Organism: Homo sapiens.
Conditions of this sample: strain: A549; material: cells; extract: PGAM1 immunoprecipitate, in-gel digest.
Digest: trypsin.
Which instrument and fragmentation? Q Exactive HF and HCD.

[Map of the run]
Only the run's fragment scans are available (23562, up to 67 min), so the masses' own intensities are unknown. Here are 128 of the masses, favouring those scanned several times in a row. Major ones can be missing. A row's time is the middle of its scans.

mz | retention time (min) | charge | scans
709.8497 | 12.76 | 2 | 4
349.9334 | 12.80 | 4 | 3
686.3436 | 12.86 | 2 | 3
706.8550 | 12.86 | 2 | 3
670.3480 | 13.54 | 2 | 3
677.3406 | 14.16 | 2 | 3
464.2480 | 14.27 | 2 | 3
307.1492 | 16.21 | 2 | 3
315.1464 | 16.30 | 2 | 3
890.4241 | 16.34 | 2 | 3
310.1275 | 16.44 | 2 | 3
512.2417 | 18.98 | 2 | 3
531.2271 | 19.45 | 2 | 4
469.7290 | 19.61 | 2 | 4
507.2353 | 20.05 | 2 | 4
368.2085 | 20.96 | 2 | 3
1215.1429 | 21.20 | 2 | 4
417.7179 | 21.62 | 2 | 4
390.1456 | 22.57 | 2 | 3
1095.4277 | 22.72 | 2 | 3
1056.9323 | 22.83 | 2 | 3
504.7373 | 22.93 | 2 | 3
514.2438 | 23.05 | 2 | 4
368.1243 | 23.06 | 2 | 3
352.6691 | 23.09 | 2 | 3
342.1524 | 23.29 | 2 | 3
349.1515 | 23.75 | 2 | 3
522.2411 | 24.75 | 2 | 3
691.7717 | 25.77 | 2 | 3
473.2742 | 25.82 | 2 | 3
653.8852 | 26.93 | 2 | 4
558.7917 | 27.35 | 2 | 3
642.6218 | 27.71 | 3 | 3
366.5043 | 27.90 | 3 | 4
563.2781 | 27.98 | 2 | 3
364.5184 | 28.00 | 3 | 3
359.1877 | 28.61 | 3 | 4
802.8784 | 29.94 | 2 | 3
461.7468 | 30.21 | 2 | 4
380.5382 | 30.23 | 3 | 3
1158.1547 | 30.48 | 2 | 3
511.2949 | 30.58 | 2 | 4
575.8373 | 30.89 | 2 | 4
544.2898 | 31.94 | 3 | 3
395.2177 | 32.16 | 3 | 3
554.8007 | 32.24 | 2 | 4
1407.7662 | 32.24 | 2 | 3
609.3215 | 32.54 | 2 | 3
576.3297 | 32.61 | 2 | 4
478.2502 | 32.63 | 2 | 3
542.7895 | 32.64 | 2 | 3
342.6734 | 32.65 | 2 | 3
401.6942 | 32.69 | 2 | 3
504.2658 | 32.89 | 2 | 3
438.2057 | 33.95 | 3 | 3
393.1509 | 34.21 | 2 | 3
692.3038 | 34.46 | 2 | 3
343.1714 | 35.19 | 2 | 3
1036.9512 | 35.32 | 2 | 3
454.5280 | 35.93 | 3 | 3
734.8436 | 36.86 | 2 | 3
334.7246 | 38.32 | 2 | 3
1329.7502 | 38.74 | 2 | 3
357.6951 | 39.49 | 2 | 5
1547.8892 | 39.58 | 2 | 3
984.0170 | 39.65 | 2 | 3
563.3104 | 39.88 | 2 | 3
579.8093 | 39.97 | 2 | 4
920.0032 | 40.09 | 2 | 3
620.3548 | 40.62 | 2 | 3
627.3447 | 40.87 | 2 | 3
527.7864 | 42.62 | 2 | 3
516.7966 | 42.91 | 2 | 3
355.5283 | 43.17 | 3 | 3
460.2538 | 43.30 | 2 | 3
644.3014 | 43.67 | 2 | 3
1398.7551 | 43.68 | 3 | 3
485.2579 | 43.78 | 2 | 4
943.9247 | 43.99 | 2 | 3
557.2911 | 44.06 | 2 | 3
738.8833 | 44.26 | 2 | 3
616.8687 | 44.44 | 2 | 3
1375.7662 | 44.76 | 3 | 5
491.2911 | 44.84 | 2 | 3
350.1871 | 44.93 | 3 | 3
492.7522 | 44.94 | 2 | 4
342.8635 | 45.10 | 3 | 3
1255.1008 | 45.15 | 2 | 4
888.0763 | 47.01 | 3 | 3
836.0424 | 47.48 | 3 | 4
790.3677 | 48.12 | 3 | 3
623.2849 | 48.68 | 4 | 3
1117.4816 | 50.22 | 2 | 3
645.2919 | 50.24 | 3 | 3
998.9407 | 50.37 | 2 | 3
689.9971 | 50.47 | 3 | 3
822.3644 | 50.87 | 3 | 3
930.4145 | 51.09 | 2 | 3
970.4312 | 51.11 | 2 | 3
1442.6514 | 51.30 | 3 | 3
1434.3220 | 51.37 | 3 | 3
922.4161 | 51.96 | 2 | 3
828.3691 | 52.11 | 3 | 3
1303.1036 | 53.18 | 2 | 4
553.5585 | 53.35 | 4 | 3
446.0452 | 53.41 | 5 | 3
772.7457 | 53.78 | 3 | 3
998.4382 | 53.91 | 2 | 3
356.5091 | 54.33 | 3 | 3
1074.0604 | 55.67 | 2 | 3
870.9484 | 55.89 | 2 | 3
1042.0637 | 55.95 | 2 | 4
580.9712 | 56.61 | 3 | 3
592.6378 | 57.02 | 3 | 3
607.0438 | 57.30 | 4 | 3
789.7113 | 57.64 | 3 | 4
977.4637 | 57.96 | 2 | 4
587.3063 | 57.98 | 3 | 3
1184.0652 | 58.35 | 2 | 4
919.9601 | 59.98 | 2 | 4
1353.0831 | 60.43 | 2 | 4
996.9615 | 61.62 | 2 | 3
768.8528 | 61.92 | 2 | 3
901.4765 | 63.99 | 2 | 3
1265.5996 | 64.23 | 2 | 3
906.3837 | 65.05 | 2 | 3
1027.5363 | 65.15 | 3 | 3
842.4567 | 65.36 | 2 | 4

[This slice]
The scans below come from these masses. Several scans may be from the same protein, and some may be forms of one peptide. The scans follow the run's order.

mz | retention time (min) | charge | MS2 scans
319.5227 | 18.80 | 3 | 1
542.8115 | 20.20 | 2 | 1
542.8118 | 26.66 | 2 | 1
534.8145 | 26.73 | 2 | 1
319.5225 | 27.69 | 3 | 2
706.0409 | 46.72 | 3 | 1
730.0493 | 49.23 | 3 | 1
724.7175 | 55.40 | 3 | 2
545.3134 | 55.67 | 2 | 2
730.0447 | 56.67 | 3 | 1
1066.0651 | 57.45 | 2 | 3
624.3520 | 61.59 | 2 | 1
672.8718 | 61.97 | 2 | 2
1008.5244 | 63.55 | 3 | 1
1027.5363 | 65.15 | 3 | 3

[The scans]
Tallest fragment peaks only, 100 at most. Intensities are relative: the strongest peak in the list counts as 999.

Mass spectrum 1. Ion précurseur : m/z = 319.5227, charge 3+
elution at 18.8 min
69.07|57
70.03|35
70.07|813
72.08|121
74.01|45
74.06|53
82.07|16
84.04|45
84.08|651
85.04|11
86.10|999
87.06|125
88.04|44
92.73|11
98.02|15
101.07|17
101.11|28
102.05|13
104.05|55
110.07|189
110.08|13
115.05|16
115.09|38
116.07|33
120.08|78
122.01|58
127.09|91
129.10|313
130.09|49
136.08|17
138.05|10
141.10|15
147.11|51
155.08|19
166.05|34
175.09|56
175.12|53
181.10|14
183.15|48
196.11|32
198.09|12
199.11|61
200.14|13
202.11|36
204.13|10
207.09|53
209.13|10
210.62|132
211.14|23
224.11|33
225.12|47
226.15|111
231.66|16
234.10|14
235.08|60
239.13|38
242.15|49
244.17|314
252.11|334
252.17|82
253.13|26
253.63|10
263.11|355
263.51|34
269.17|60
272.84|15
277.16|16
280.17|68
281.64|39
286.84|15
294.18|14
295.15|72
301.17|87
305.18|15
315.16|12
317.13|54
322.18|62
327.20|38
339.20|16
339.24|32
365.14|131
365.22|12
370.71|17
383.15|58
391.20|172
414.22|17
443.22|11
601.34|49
Leading candidate: NLKPIKPM(ox) 0.50
From: Phosphoglycerate mutase 1 (PGAM1, P18669) (or a close relative), if the peptide is right
Peak identities:
166.05 y1
263.11 y2
391.20 y3
601.34 y5
301.17 y5²⁺
365.22 y6²⁺
102.05 y1-CH4SO
199.11 y2-CH4SO
327.20 y3-CH4SO
269.17 y5-CH4SO²⁺
339.20 b3-NH3
87.06 a1
200.14 a2
339.24 int LKP
70.07 immonium P
84.08 immonium K-NH3
86.10 immonium L/I
101.11 immonium K
104.05 immonium M

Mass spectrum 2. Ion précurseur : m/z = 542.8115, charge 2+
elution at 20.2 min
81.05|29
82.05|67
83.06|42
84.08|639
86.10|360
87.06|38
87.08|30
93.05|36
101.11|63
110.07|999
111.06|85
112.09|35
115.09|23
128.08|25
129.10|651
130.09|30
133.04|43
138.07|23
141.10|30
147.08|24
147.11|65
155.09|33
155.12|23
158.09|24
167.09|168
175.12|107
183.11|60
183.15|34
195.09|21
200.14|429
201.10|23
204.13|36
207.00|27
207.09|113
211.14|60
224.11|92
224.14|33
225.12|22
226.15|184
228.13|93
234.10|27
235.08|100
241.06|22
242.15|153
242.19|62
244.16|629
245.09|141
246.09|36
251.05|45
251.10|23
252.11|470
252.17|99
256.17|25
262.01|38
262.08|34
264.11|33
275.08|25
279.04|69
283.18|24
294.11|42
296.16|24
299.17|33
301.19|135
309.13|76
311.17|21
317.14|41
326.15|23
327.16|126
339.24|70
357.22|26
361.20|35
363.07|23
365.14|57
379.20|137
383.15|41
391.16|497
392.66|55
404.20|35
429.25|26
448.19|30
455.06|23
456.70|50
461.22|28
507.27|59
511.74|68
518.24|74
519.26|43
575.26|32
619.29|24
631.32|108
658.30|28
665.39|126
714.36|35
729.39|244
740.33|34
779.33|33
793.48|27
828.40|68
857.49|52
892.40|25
Leading candidate: NLKPIKPM(ox)Q 0.30
From: Phosphoglycerate mutase 1 (PGAM1, P18669) (or a close relative), if the peptide is right
Peak identities:
147.08 y1
294.11 y2
391.16 y3
519.26 y4
729.39 y6
857.49 y7
429.25 y7²⁺
228.13 b2
327.16 y3-CH4SO
665.39 y6-CH4SO
793.48 y7-CH4SO
87.06 a1
200.14 a2
84.08 immonium K-NH3
86.10 immonium L/I
101.11 immonium K

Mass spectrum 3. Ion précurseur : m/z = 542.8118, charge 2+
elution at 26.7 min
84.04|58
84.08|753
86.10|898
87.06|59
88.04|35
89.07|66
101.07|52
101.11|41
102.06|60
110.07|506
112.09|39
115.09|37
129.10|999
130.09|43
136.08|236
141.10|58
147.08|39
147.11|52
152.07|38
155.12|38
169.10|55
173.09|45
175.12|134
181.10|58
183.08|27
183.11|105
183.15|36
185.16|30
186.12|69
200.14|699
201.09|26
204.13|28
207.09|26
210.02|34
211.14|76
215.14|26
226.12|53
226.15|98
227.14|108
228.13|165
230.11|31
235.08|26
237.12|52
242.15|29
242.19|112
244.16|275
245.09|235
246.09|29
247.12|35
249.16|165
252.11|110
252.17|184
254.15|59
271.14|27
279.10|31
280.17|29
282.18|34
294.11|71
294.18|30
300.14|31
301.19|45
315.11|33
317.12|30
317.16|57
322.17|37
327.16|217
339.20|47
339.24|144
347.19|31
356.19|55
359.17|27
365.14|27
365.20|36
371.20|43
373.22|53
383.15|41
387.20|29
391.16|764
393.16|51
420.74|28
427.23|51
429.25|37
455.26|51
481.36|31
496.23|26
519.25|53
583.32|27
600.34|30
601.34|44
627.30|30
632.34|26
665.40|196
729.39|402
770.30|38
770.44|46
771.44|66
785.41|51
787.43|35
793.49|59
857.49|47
Leading candidate: NLKPIKPM(ox)Q 0.99
From: Phosphoglycerate mutase 1 (PGAM1, P18669) (or a close relative)
Peak identities:
147.08 y1
294.11 y2
391.16 y3
519.25 y4
632.34 y5
729.39 y6
365.20 y6²⁺
857.49 y7
429.25 y7²⁺
228.13 b2
230.11 y2-CH4SO
327.16 y3-CH4SO
455.26 y4-CH4SO
665.40 y6-CH4SO
793.49 y7-CH4SO
420.74 y7-NH3²⁺
339.20 b3-NH3
87.06 a1
200.14 a2
339.24 int LKP
583.32 int PIKPM(ox)
84.04 immonium Q-NH3
84.08 immonium K-NH3
86.10 immonium L/I
101.07 immonium Q
101.11 immonium K

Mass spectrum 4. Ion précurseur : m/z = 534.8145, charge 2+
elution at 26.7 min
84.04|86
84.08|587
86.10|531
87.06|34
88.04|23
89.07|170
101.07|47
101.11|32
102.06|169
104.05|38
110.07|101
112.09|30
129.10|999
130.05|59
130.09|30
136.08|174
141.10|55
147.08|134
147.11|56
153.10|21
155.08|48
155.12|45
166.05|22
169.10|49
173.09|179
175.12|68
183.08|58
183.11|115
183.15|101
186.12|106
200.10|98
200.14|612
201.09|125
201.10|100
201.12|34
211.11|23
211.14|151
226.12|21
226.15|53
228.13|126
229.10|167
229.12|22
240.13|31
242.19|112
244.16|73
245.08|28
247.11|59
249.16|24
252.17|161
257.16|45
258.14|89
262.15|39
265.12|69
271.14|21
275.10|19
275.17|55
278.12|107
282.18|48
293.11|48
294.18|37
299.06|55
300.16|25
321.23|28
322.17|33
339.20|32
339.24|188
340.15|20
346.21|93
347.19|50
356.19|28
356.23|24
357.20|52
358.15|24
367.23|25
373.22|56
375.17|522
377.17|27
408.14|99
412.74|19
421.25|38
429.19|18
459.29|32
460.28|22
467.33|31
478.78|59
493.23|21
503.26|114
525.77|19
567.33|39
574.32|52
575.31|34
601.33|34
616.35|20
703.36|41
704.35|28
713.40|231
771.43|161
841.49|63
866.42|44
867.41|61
Against scan 3, this peptide measures about 15.99 Da lighter. Shared peaks include that scan's b2 and y1. Moved by the same mass: scan 3's y2 to 278.12, y3 to 375.17, y4 to 503.26, y5 to 616.35, y6 to 713.40.
Leading candidate: NLKPIKPMQ 0.99
From: Phosphoglycerate mutase 1 (PGAM1, P18669) (or a close relative)
Peak identities:
147.08 y1
278.12 y2
375.17 y3
503.26 y4
616.35 y5
713.40 y6
841.49 y7
421.25 y7²⁺
228.13 b2
356.23 b3
130.05 y1-NH3
412.74 y7-NH3²⁺
211.11 b2-NH3
339.20 b3-NH3
275.17 b5-NH3²⁺
87.06 a1
200.14 a2
339.24 int LKP
357.20 int KPM
467.33 int KPIK
567.33 int PIKPM
84.04 immonium Q-NH3
84.08 immonium K-NH3
86.10 immonium L/I
101.07 immonium Q
101.11 immonium K
104.05 immonium M

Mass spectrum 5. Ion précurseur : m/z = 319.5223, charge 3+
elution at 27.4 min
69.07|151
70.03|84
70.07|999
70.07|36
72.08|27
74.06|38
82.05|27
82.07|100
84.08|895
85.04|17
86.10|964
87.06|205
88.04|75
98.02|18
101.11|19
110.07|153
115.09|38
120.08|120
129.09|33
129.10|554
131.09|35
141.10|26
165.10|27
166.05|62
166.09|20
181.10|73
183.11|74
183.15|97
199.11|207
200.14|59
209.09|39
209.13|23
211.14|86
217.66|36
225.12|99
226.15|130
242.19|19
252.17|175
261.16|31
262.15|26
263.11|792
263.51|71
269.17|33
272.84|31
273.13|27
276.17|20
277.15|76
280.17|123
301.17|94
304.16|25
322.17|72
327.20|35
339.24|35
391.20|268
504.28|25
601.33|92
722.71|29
Relative to scan 3, this peptide measures about 128.06 Da lighter. Moved by the same mass: scan 3's y2 to 166.05 (y1 here), y3 to 263.11 (y2 here), y4 to 391.20 (y3 here), y5 to 504.28 (y4 here), y6 to 601.33 (y5 here).
Leading candidate: NLKPIKPM(ox) 0.98
From: Phosphoglycerate mutase 1 (PGAM1, P18669) (or a close relative)
Peak identities:
166.05 y1
263.11 y2
391.20 y3
504.28 y4
601.33 y5
301.17 y5²⁺
199.11 y2-CH4SO
327.20 y3-CH4SO
269.17 y5-CH4SO²⁺
87.06 a1
200.14 a2
183.15 int PI-CO
211.14 int PI
226.15 int KP
242.19 int LK
339.24 int LKP
70.07 immonium P
84.08 immonium K-NH3
86.10 immonium L/I
101.11 immonium K

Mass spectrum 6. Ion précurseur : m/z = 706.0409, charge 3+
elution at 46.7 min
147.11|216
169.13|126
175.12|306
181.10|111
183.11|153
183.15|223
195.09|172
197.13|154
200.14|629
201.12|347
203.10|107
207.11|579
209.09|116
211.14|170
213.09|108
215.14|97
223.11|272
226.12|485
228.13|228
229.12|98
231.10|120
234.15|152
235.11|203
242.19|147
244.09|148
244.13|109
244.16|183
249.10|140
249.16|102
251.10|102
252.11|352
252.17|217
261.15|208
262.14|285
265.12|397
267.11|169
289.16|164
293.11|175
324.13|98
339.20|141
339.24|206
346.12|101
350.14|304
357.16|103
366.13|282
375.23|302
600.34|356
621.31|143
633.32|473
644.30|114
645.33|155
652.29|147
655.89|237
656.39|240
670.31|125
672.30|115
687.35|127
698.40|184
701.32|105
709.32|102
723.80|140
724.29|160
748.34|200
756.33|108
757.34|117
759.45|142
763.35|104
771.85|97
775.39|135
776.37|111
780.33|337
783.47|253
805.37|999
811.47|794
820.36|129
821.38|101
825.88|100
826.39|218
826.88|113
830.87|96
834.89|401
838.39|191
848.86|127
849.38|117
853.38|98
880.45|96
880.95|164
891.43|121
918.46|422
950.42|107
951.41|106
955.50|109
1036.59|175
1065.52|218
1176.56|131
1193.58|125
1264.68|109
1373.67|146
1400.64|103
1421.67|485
Leading candidate: NLKPIKPMQFLGDEETVR at M+1 0.70; else N(deam)LKPIKPMQFLGDEETVR 0.15
From: Phosphoglycerate mutase 1 (PGAM1, P18669), if the peptide is right
Peak identities (first sequence):
175.12 y1
633.32 y5
748.34 y6
805.37 y7
918.46 y8
1065.52 y9
1193.58 y10
1421.67 y12
775.39 y13²⁺
880.45 y15²⁺
228.13 b2
655.89 b11²⁺
244.13 y4-NH3²⁺
1176.56 y10-NH3
339.20 b3-NH3
200.14 a2
339.24 int LKP
357.16 int PMQ
656.39 b11²⁺+i
880.95 y15²⁺+i

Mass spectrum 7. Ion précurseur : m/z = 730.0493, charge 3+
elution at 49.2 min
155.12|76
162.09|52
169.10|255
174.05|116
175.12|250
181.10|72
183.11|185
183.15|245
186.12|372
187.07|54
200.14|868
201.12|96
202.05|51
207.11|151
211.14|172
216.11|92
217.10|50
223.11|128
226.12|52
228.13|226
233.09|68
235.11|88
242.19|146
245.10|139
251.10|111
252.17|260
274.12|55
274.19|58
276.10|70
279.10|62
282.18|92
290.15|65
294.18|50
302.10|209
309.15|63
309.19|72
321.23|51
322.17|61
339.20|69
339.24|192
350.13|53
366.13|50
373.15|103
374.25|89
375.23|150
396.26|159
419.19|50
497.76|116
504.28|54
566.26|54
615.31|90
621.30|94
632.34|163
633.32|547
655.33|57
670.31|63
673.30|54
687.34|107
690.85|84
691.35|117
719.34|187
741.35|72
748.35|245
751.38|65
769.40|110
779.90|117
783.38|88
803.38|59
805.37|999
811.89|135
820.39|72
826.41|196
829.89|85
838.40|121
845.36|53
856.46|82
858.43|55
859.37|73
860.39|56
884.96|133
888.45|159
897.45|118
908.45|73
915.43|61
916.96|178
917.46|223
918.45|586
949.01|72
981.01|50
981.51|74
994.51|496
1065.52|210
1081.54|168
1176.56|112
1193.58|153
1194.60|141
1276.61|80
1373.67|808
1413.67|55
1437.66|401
Against scan 3, the neutral mass is about 1103.52 Da heavier. Shared peaks include scan 3's b2. Moved by the same mass, divided by the ion's charge: scan 3's y6²⁺ to 916.96 (y15²⁺ here), y7²⁺ to 981.01 (y16²⁺ here).
Leading candidate: NLKPIK(cam)PM(ox)QFLGDEETVR 0.60; else NLK(cam)PIKPM(ox)QFLGDEETVR 0.05; else NLKPIK(cam)P(ox)MQFLGDEETVR 0.05
Same sequence; the site is what is uncertain.
From: Phosphoglycerate mutase 1 (PGAM1, P18669), if the peptide is right
Peak identities (first sequence):
175.12 y1
274.19 y2
375.23 y3
504.28 y4
633.32 y5
748.35 y6
805.37 y7
918.45 y8
1065.52 y9
1193.58 y10
1437.66 y12
719.34 y12²⁺
811.89 y13²⁺
916.96 y15²⁺
981.01 y16²⁺
228.13 b2
615.31 y5-H2O
1176.56 y10-NH3
1276.61 y11-CH4SO
1373.67 y12-CH4SO
687.34 y12-CH4SO²⁺
779.90 y13-CH4SO²⁺
803.38 y13-NH3²⁺
884.96 y15-CH4SO²⁺
908.45 y15-NH3²⁺
949.01 y16-CH4SO²⁺
339.20 b3-NH3
200.14 a2
302.10 int GDE
339.24 int LKP
373.15 int PM(ox)Q
396.26 int PIK(cam)
917.46 y15²⁺+i
981.51 y16²⁺+i

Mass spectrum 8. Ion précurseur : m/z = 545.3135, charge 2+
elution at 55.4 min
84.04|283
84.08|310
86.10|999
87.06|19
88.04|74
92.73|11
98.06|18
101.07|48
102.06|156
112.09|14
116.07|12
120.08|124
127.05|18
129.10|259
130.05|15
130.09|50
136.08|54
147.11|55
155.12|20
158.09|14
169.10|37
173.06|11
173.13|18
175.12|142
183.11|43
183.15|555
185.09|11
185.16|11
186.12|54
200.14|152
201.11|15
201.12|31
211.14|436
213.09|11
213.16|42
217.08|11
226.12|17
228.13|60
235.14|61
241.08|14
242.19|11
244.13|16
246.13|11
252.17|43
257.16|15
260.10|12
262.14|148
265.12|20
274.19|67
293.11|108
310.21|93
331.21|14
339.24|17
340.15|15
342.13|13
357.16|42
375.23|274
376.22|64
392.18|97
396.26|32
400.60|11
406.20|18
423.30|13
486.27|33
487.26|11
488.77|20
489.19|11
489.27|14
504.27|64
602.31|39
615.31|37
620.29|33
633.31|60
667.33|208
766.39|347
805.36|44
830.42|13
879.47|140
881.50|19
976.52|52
Leading candidate: IPIVYELDK 0.99
From: Phosphoglycerate mutase 1 (PGAM1, P18669) (or a close relative)
Peak identities:
147.11 y1
262.14 y2
375.23 y3
504.27 y4
667.33 y5
766.39 y6
879.47 y7
976.52 y8
488.77 y8²⁺
211.14 b2
423.30 b4
129.10 y1-H2O
130.09 y1-NH3
244.13 y2-H2O
486.27 y4-H2O
183.15 a2
185.16 int IV-CO
213.16 int IV
265.12 int YE-CO
293.11 int YE
310.21 int PIV
376.22 int IVY
392.18 int VYE
406.20 int YEL
602.31 int PIVYE
84.04 immonium E-H2O
84.08 immonium K-NH3
86.10 immonium L/I
88.04 immonium D
102.06 immonium E
136.08 immonium Y

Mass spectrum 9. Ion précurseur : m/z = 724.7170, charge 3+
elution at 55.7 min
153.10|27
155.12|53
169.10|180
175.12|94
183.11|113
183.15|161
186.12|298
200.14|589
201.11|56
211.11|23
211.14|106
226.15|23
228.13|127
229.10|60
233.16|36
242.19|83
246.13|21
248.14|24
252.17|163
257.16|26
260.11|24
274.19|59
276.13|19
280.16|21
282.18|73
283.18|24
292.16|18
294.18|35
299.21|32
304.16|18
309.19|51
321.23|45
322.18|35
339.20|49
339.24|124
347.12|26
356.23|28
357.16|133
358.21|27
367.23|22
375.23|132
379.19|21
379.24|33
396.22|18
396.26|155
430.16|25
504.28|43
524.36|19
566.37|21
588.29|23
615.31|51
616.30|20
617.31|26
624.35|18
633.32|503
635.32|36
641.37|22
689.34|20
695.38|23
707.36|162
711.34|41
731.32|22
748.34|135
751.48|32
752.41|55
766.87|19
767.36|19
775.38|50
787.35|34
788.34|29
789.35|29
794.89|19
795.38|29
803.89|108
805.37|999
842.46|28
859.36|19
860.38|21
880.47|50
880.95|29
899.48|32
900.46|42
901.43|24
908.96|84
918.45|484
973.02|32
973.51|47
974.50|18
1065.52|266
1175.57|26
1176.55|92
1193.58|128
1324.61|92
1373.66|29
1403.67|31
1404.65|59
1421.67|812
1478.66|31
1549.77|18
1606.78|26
Relative to scan 4, this peptide measures about 1103.51 Da heavier. Recurring here: scan 4's b2 and b3. Shifted by that mass, divided by the ion's charge: that scan's y4 to 1606.78 (y13 here), y7²⁺ to 973.02 (y16²⁺ here).
Leading candidate: NLKPIK(cam)PMQFLGDEETVR 0.75
From: Phosphoglycerate mutase 1 (PGAM1, P18669), if the peptide is right
Peak identities:
175.12 y1
274.19 y2
375.23 y3
633.32 y5
748.34 y6
805.37 y7
918.45 y8
1065.52 y9
1193.58 y10
1324.61 y11
1421.67 y12
711.34 y12²⁺
1606.78 y13
803.89 y13²⁺
908.96 y15²⁺
973.02 y16²⁺
228.13 b2
356.23 b3
566.37 b5
751.48 b6
257.16 y2-NH3
358.21 y3-NH3
615.31 y5-H2O
731.32 y6-NH3
787.35 y7-H2O
788.34 y7-NH3
901.43 y8-NH3
1175.57 y10-H2O
1176.55 y10-NH3
588.29 y10-H2O²⁺
1404.65 y12-NH3
794.89 y13-H2O²⁺
795.38 y13-NH3²⁺
211.11 b2-NH3
339.20 b3-NH3
200.14 a2
183.15 int PI-CO
201.11 int PM-CO
211.14 int PI
226.15 int KP
229.10 int PM
242.19 int LK
248.14 int QF-CO
260.11 int MQ
276.13 int QF
299.21 int IK(cam)
339.24 int LKP
357.16 int PMQ
396.26 int PIK(cam)
524.36 int KPIK(cam)
617.31 int PMQFL
752.41 int PIK(cam)PMQ
973.51 y16²⁺+i

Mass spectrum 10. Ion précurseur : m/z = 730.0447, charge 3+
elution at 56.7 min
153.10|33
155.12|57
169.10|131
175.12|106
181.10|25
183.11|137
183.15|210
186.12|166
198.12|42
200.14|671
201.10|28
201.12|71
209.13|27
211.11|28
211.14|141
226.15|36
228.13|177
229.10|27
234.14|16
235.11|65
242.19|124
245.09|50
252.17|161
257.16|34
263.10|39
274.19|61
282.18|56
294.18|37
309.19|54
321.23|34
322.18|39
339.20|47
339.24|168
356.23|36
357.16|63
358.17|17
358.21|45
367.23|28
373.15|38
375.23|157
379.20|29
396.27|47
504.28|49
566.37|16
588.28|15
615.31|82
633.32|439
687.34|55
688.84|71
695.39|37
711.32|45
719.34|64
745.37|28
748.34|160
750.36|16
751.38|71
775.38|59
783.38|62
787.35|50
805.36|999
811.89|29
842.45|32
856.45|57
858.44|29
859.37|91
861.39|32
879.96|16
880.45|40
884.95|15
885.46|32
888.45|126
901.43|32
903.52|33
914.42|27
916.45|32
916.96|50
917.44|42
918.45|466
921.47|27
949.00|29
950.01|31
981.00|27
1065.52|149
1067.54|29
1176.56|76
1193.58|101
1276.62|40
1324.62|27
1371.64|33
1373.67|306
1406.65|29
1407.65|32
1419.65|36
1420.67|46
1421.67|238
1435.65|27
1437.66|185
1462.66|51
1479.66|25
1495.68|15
Leading candidate: NLKPIK(cam)PM(ox)QFLGDEETVR 0.50; else NLKPIK(cam)P(ox)MQFLGDEETVR 0.25
Same sequence; the site is what is uncertain.
From: Phosphoglycerate mutase 1 (PGAM1, P18669), if the peptide is right
Peak identities (first sequence):
175.12 y1
274.19 y2
375.23 y3
504.28 y4
633.32 y5
748.34 y6
805.36 y7
918.45 y8
1065.52 y9
1193.58 y10
1437.66 y12
719.34 y12²⁺
811.89 y13²⁺
916.96 y15²⁺
981.00 y16²⁺
228.13 b2
356.23 b3
566.37 b5
257.16 y2-NH3
358.21 y3-NH3
615.31 y5-H2O
787.35 y7-H2O
901.43 y8-NH3
1176.56 y10-NH3
588.28 y10-H2O²⁺
1276.62 y11-CH4SO
1373.67 y12-CH4SO
1419.65 y12-H2O
687.34 y12-CH4SO²⁺
211.11 b2-NH3
339.20 b3-NH3
200.14 a2
183.11 int TV-H2O
183.15 int PI-CO
201.12 int TV
211.14 int PI
226.15 int KP
242.19 int LK
245.09 int PM(ox)
339.24 int LKP
373.15 int PM(ox)Q

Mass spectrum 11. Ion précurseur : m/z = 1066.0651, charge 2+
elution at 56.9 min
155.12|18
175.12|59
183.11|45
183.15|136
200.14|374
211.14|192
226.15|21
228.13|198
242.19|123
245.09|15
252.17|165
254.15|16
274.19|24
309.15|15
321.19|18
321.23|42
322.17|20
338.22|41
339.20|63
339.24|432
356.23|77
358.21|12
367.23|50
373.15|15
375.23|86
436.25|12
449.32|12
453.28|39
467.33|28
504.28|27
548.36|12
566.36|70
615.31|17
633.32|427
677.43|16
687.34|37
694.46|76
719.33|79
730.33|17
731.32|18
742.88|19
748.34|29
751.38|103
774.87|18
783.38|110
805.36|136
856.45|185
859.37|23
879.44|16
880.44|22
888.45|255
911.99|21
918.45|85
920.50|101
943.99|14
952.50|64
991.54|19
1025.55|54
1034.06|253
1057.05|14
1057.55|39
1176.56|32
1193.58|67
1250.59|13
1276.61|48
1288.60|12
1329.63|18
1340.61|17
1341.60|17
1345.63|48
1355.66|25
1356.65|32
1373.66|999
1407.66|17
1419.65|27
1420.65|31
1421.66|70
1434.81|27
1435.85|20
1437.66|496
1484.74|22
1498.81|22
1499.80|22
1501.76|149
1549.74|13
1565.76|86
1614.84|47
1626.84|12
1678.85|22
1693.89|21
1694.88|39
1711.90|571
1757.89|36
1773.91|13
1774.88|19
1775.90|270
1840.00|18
Relative to scan 3, this peptide measures about 1046.51 Da heavier. Shared peaks include that scan's b2. Moved by the same mass: that scan's y1 to 1193.58 (y10 here), y2 to 1340.61 (y11 here), y3 to 1437.66 (y12 here), y4 to 1565.76 (y13 here), y5 to 1678.85 (y14 here).
Leading candidate: NLKPIKPM(ox)QFLGDEETVR 0.99
From: Phosphoglycerate mutase 1 (PGAM1, P18669)
Peak identities:
175.12 y1
274.19 y2
375.23 y3
504.28 y4
633.32 y5
748.34 y6
805.36 y7
918.45 y8
1193.58 y10
1340.61 y11
1437.66 y12
719.33 y12²⁺
1565.76 y13
783.38 y13²⁺
1678.85 y14
1775.90 y15
888.45 y15²⁺
952.50 y16²⁺
228.13 b2
356.23 b3
453.28 b4
566.36 b5
694.46 b6
1498.81 b13
358.21 y3-NH3
615.31 y5-H2O
730.33 y6-H2O
731.32 y6-NH3
1176.56 y10-NH3
1276.61 y11-CH4SO
1373.66 y12-CH4SO
1419.65 y12-H2O
687.34 y12-CH4SO²⁺
1501.76 y13-CH4SO
751.38 y13-CH4SO²⁺
774.87 y13-NH3²⁺
1614.84 y14-CH4SO
1711.90 y15-CH4SO
1757.89 y15-H2O
856.45 y15-CH4SO²⁺
879.44 y15-H2O²⁺
1840.00 y16-CH4SO
920.50 y16-CH4SO²⁺
943.99 y16-NH3²⁺
338.22 b3-H2O
339.20 b3-NH3
548.36 b5-H2O
677.43 b6-NH3
1434.81 b13-CH4SO
200.14 a2
1034.06 prec-CH4SO²⁺
1057.05 prec-H2O²⁺
1057.55 prec-NH3²⁺
183.15 int PI-CO
211.14 int PI
226.15 int KP
242.19 int LK
245.09 int PM(ox)
339.24 int LKP
373.15 int PM(ox)Q
467.33 int KPIK
1420.65 y12-H2O+i
1499.80 b13+i

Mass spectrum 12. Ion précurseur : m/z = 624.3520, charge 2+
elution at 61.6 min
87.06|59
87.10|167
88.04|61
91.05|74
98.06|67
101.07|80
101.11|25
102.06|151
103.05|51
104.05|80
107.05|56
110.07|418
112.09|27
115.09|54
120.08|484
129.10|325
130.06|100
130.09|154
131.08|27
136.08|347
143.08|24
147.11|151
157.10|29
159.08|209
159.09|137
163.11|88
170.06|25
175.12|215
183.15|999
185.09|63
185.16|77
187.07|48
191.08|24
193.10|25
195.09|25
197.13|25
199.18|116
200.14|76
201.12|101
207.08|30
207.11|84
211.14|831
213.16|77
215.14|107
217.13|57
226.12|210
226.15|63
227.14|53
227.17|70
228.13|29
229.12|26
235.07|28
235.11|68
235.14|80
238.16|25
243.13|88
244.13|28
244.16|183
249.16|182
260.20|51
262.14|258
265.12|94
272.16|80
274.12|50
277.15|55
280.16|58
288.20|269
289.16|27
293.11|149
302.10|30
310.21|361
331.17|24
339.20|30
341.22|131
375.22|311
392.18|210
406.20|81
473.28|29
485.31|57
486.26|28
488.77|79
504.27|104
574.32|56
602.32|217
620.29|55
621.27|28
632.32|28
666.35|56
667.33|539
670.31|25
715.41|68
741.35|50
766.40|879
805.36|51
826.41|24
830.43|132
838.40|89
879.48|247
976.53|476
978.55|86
Compared with scan 8, the neutral mass is about 158.08 Da heavier. Shared peaks include that scan's y2, y3, y4, y5, y6, y7, y8 and y8²⁺.
Leading candidate: TGIPIVYELDK 0.90
From: Phosphoglycerate mutase 1 (PGAM1, P18669) (or a close relative)
Peak identities:
147.11 y1
262.14 y2
375.22 y3
504.27 y4
667.33 y5
766.40 y6
879.48 y7
976.53 y8
488.77 y8²⁺
159.08 b2
272.16 b3
129.10 y1-H2O
130.09 y1-NH3
244.13 y2-H2O
486.26 y4-H2O
131.08 a2
244.16 a3
310.21 int PIV
392.18 int VYE
406.20 int YEL
473.28 int PIVY
602.32 int PIVYE
715.41 int PIVYEL
88.04 immonium D
101.11 immonium K
102.06 immonium E
136.08 immonium Y

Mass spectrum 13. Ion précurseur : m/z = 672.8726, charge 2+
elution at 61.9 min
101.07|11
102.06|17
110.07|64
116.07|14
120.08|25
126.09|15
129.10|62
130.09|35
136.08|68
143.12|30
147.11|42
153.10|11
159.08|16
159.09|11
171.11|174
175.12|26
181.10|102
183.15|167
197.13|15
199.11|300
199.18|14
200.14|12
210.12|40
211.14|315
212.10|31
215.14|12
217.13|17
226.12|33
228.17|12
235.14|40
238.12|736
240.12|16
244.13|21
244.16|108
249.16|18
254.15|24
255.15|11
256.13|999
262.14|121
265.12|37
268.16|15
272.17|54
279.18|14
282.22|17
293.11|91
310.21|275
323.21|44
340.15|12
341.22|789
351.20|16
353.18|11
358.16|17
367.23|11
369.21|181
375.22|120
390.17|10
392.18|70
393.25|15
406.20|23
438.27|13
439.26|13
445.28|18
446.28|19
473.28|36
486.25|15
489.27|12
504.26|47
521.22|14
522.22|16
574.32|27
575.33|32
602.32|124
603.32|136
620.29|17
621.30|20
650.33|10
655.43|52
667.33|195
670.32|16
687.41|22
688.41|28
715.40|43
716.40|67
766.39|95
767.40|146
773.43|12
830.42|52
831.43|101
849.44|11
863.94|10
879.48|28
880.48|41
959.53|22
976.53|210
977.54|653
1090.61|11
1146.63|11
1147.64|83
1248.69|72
Relative to scan 12, the neutral mass is about 97.04 Da heavier. Shared peaks include scan 12's y1, y2, y3, y4, y5, y6, y7 and y8. Shifted by that mass: scan 12's b3 to 369.21 (b4 here).
Leading candidate: PTGIPIVYELDK 0.99
From: Phosphoglycerate mutase 1 (PGAM1, P18669) (or a close relative)
Peak identities:
147.11 y1
262.14 y2
375.22 y3
504.26 y4
667.33 y5
766.39 y6
879.48 y7
976.53 y8
1146.63 y10
199.11 b2
256.13 b3
369.21 b4
129.10 y1-H2O
130.09 y1-NH3
244.13 y2-H2O
486.25 y4-H2O
181.10 b2-H2O
238.12 b3-H2O
351.20 b4-H2O
171.11 a2
341.22 a4
159.08 int TG
183.15 int IP-CO
211.14 int IP
265.12 int YE-CO
268.16 int GIP
293.11 int YE
310.21 int PIV
340.15 int ELD-H2O
358.16 int ELD
392.18 int VYE
406.20 int YEL
473.28 int PIVY
521.22 int YELD
602.32 int PIVYE
715.40 int PIVYEL
102.06 immonium E
136.08 immonium Y

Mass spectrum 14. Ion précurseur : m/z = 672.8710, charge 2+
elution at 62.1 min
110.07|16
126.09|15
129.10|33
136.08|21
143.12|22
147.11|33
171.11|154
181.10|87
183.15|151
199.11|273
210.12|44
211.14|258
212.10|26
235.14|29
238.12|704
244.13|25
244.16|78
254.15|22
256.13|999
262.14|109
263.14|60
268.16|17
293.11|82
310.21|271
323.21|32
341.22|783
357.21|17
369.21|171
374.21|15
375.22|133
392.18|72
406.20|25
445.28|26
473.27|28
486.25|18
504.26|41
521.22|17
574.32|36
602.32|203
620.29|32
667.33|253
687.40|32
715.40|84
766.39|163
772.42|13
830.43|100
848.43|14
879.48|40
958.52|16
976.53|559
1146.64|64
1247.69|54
The same precursor as scan 13 and at about the same time. Shared peaks include that scan's y2, y3, y4, y5, y6, y7, y8 and y10.
Leading candidate: PTGIPIVYELDK 0.99
From: Phosphoglycerate mutase 1 (PGAM1, P18669) (or a close relative)
Peak identities:
147.11 y1
262.14 y2
375.22 y3
504.26 y4
667.33 y5
766.39 y6
879.48 y7
976.53 y8
1146.64 y10
1247.69 y11
199.11 b2
256.13 b3
369.21 b4
129.10 y1-H2O
244.13 y2-H2O
357.21 y3-H2O
486.25 y4-H2O
958.52 y8-H2O
181.10 b2-H2O
238.12 b3-H2O
171.11 a2
341.22 a4
183.15 int IP-CO
211.14 int IP
235.14 int VY-CO
263.14 int VY
268.16 int GIP
293.11 int YE
310.21 int PIV
392.18 int VYE
406.20 int YEL
473.27 int PIVY
521.22 int YELD
602.32 int PIVYE
715.40 int PIVYEL
136.08 immonium Y

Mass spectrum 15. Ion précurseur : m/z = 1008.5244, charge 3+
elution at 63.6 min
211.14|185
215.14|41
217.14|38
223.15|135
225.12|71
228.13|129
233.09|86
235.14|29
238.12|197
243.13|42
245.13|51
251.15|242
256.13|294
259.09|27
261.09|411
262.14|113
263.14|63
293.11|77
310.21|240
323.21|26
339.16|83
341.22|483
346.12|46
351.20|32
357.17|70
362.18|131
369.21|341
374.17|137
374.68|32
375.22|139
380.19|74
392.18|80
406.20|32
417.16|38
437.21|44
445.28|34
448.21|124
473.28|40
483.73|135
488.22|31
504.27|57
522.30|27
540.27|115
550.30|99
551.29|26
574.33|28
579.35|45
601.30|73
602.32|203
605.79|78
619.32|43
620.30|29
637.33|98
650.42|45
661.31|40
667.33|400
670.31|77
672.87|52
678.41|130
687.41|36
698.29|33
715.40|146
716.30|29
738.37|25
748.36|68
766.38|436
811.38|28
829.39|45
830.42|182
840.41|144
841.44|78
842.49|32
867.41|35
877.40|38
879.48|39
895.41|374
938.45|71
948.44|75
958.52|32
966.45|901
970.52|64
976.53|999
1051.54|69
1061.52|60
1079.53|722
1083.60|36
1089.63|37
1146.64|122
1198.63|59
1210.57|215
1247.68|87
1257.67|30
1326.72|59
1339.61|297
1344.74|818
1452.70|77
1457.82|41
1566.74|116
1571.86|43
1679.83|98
Relative to scan 13, the neutral mass is about 1678.82 Da heavier. Recurring here: that scan's y2, y3, y4, y5, y7, y8 and y10.
Leading candidate: HLEGLSEEAIMELNLPTGIPIVYELDK 0.99
From: Phosphoglycerate mutase 1 (PGAM1, P18669)
Peak identities:
262.14 y2
375.22 y3
504.27 y4
667.33 y5
879.48 y7
976.53 y8
1146.64 y10
1247.68 y11
1344.74 y12
672.87 y12²⁺
1457.82 y13
1571.86 y14
251.15 b2
380.19 b3
437.21 b4
550.30 b5
637.33 b6
895.41 b8
448.21 b8²⁺
966.45 b9
483.73 b9²⁺
1079.53 b10
540.27 b10²⁺
1210.57 b11
605.79 b11²⁺
1339.61 b12
670.31 b12²⁺
1452.70 b13
1566.74 b14
1679.83 b15
840.41 b15²⁺
958.52 y8-H2O
1326.72 y12-H2O
362.18 b3-H2O
619.32 b6-H2O
748.36 b7-H2O
374.68 b7-H2O²⁺
877.40 b8-H2O
948.44 b9-H2O
1061.52 b10-H2O
661.31 b12-H2O²⁺
223.15 a2
522.30 a5
867.41 a8
938.45 a9
1051.54 a10
211.14 int LP
215.14 int LE-CO
217.14 int IM-CO
225.12 int LE-H2O
228.13 int LN
233.09 int ME-CO
235.14 int VY-CO
238.12 int PTG-H2O
243.13 int LE
245.13 int IM
256.13 int PTG
259.09 int EE
261.09 int ME
263.14 int VY
293.11 int YE
310.21 int PIV
339.16 int ELN-H2O
341.22 int LNL
346.12 int SEE
357.17 int ELN
369.21 int LPTG
374.17 int IME
392.18 int VYE
406.20 int YEL
417.16 int SEEA
473.28 int PIVY
488.22 int MELN
579.35 int PTGIPI
602.32 int PIVYE
715.40 int PIVYEL

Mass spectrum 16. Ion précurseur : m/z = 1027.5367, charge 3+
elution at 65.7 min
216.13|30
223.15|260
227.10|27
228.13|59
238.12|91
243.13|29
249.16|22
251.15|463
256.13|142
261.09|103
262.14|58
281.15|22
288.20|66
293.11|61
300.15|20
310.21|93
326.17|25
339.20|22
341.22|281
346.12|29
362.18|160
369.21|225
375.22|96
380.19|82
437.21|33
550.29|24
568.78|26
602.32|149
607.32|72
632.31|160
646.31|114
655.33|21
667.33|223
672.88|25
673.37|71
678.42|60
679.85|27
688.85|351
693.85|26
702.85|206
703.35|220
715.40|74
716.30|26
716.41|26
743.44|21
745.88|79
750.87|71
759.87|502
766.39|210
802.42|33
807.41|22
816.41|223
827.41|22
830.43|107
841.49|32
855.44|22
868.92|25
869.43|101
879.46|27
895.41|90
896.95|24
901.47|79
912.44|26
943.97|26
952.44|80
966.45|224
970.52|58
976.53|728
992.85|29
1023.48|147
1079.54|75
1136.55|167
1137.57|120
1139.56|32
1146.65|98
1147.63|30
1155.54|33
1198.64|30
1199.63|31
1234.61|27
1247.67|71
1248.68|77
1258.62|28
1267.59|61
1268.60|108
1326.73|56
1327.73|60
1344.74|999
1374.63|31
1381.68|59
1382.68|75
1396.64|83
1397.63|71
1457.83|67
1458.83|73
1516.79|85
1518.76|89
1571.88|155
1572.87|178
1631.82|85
Leading candidate: HLEGLSEE(cam)AIMELNLPTGIPIVYELDK 0.25; else HLEGLSE(cam)EAIMELNLPTGIPIVYELDK 0.25; else HLEGLSEEAIM(cam)ELNLPTGIPIVYELDK 0.15
Same sequence; the site is what is uncertain.
From: Phosphoglycerate mutase 1 (PGAM1, P18669), if the peptide is right
Peak identities (first sequence):
262.14 y2
375.22 y3
667.33 y5
976.53 y8
1146.65 y10
1247.67 y11
1344.74 y12
672.88 y12²⁺
1457.83 y13
1571.88 y14
251.15 b2
380.19 b3
437.21 b4
550.29 b5
766.39 b7
952.44 b8
1023.48 b9
1136.55 b10
568.78 b10²⁺
1267.59 b11
1396.64 b12
868.92 b15²⁺
1326.73 y12-H2O
1327.73 y12-NH3
362.18 b3-H2O
1198.64 b22-H2O²⁺
223.15 a2
228.13 int LN
238.12 int PTG-H2O
243.13 int LE
256.13 int PTG
261.09 int ME
293.11 int YE
300.15 int LEG
310.21 int PIV
341.22 int LNL
369.21 int LPTG
602.32 int PIVYE
715.40 int PIVYEL
1248.68 y11+i
1458.83 y13+i

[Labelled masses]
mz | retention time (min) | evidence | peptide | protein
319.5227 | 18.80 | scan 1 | NLKPIKPM(ox) (uncertain) | PGAM1 (or a close relative), if the peptide is right
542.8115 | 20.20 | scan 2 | NLKPIKPM(ox)Q (only a guess) | PGAM1 (or a close relative), if the peptide is right
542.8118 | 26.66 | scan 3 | NLKPIKPM(ox)Q | PGAM1 (or a close relative)
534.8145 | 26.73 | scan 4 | NLKPIKPMQ | PGAM1 (or a close relative)
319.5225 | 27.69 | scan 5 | NLKPIKPM(ox) | PGAM1 (or a close relative)
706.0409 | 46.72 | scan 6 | NLKPIKPMQFLGDEETVR at M+1 (uncertain) | PGAM1, if the peptide is right
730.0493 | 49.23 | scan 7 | NLKPIK(cam)PM(ox)QFLGDEETVR (uncertain) | PGAM1, if the peptide is right
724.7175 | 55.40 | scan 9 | NLKPIK(cam)PMQFLGDEETVR (uncertain) | PGAM1, if the peptide is right
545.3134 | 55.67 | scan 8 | IPIVYELDK | PGAM1 (or a close relative)
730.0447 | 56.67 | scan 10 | NLKPIK(cam)PM(ox)QFLGDEETVR (only a guess) | PGAM1, if the peptide is right
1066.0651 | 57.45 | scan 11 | NLKPIKPM(ox)QFLGDEETVR | PGAM1
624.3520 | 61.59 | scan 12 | TGIPIVYELDK | PGAM1 (or a close relative)
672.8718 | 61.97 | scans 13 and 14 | PTGIPIVYELDK | PGAM1 (or a close relative)
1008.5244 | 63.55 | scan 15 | HLEGLSEEAIMELNLPTGIPIVYELDK | PGAM1
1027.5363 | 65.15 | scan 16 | HLEGLSEE(cam)AIMELNLPTGIPIVYELDK (only a guess) | PGAM1, if the peptide is right

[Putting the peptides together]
- Scans 3, 4, 5, 8, 11, 12, 13, 14 and 15: 7 peptides of Phosphoglycerate mutase 1 (PGAM1, P18669). These scans cover residues 196-240 of its 254 residues. 5 of the peptides could also come from a close relative. Scans 1, 2, 6, 7, 9, 10 and 16 may belong here too.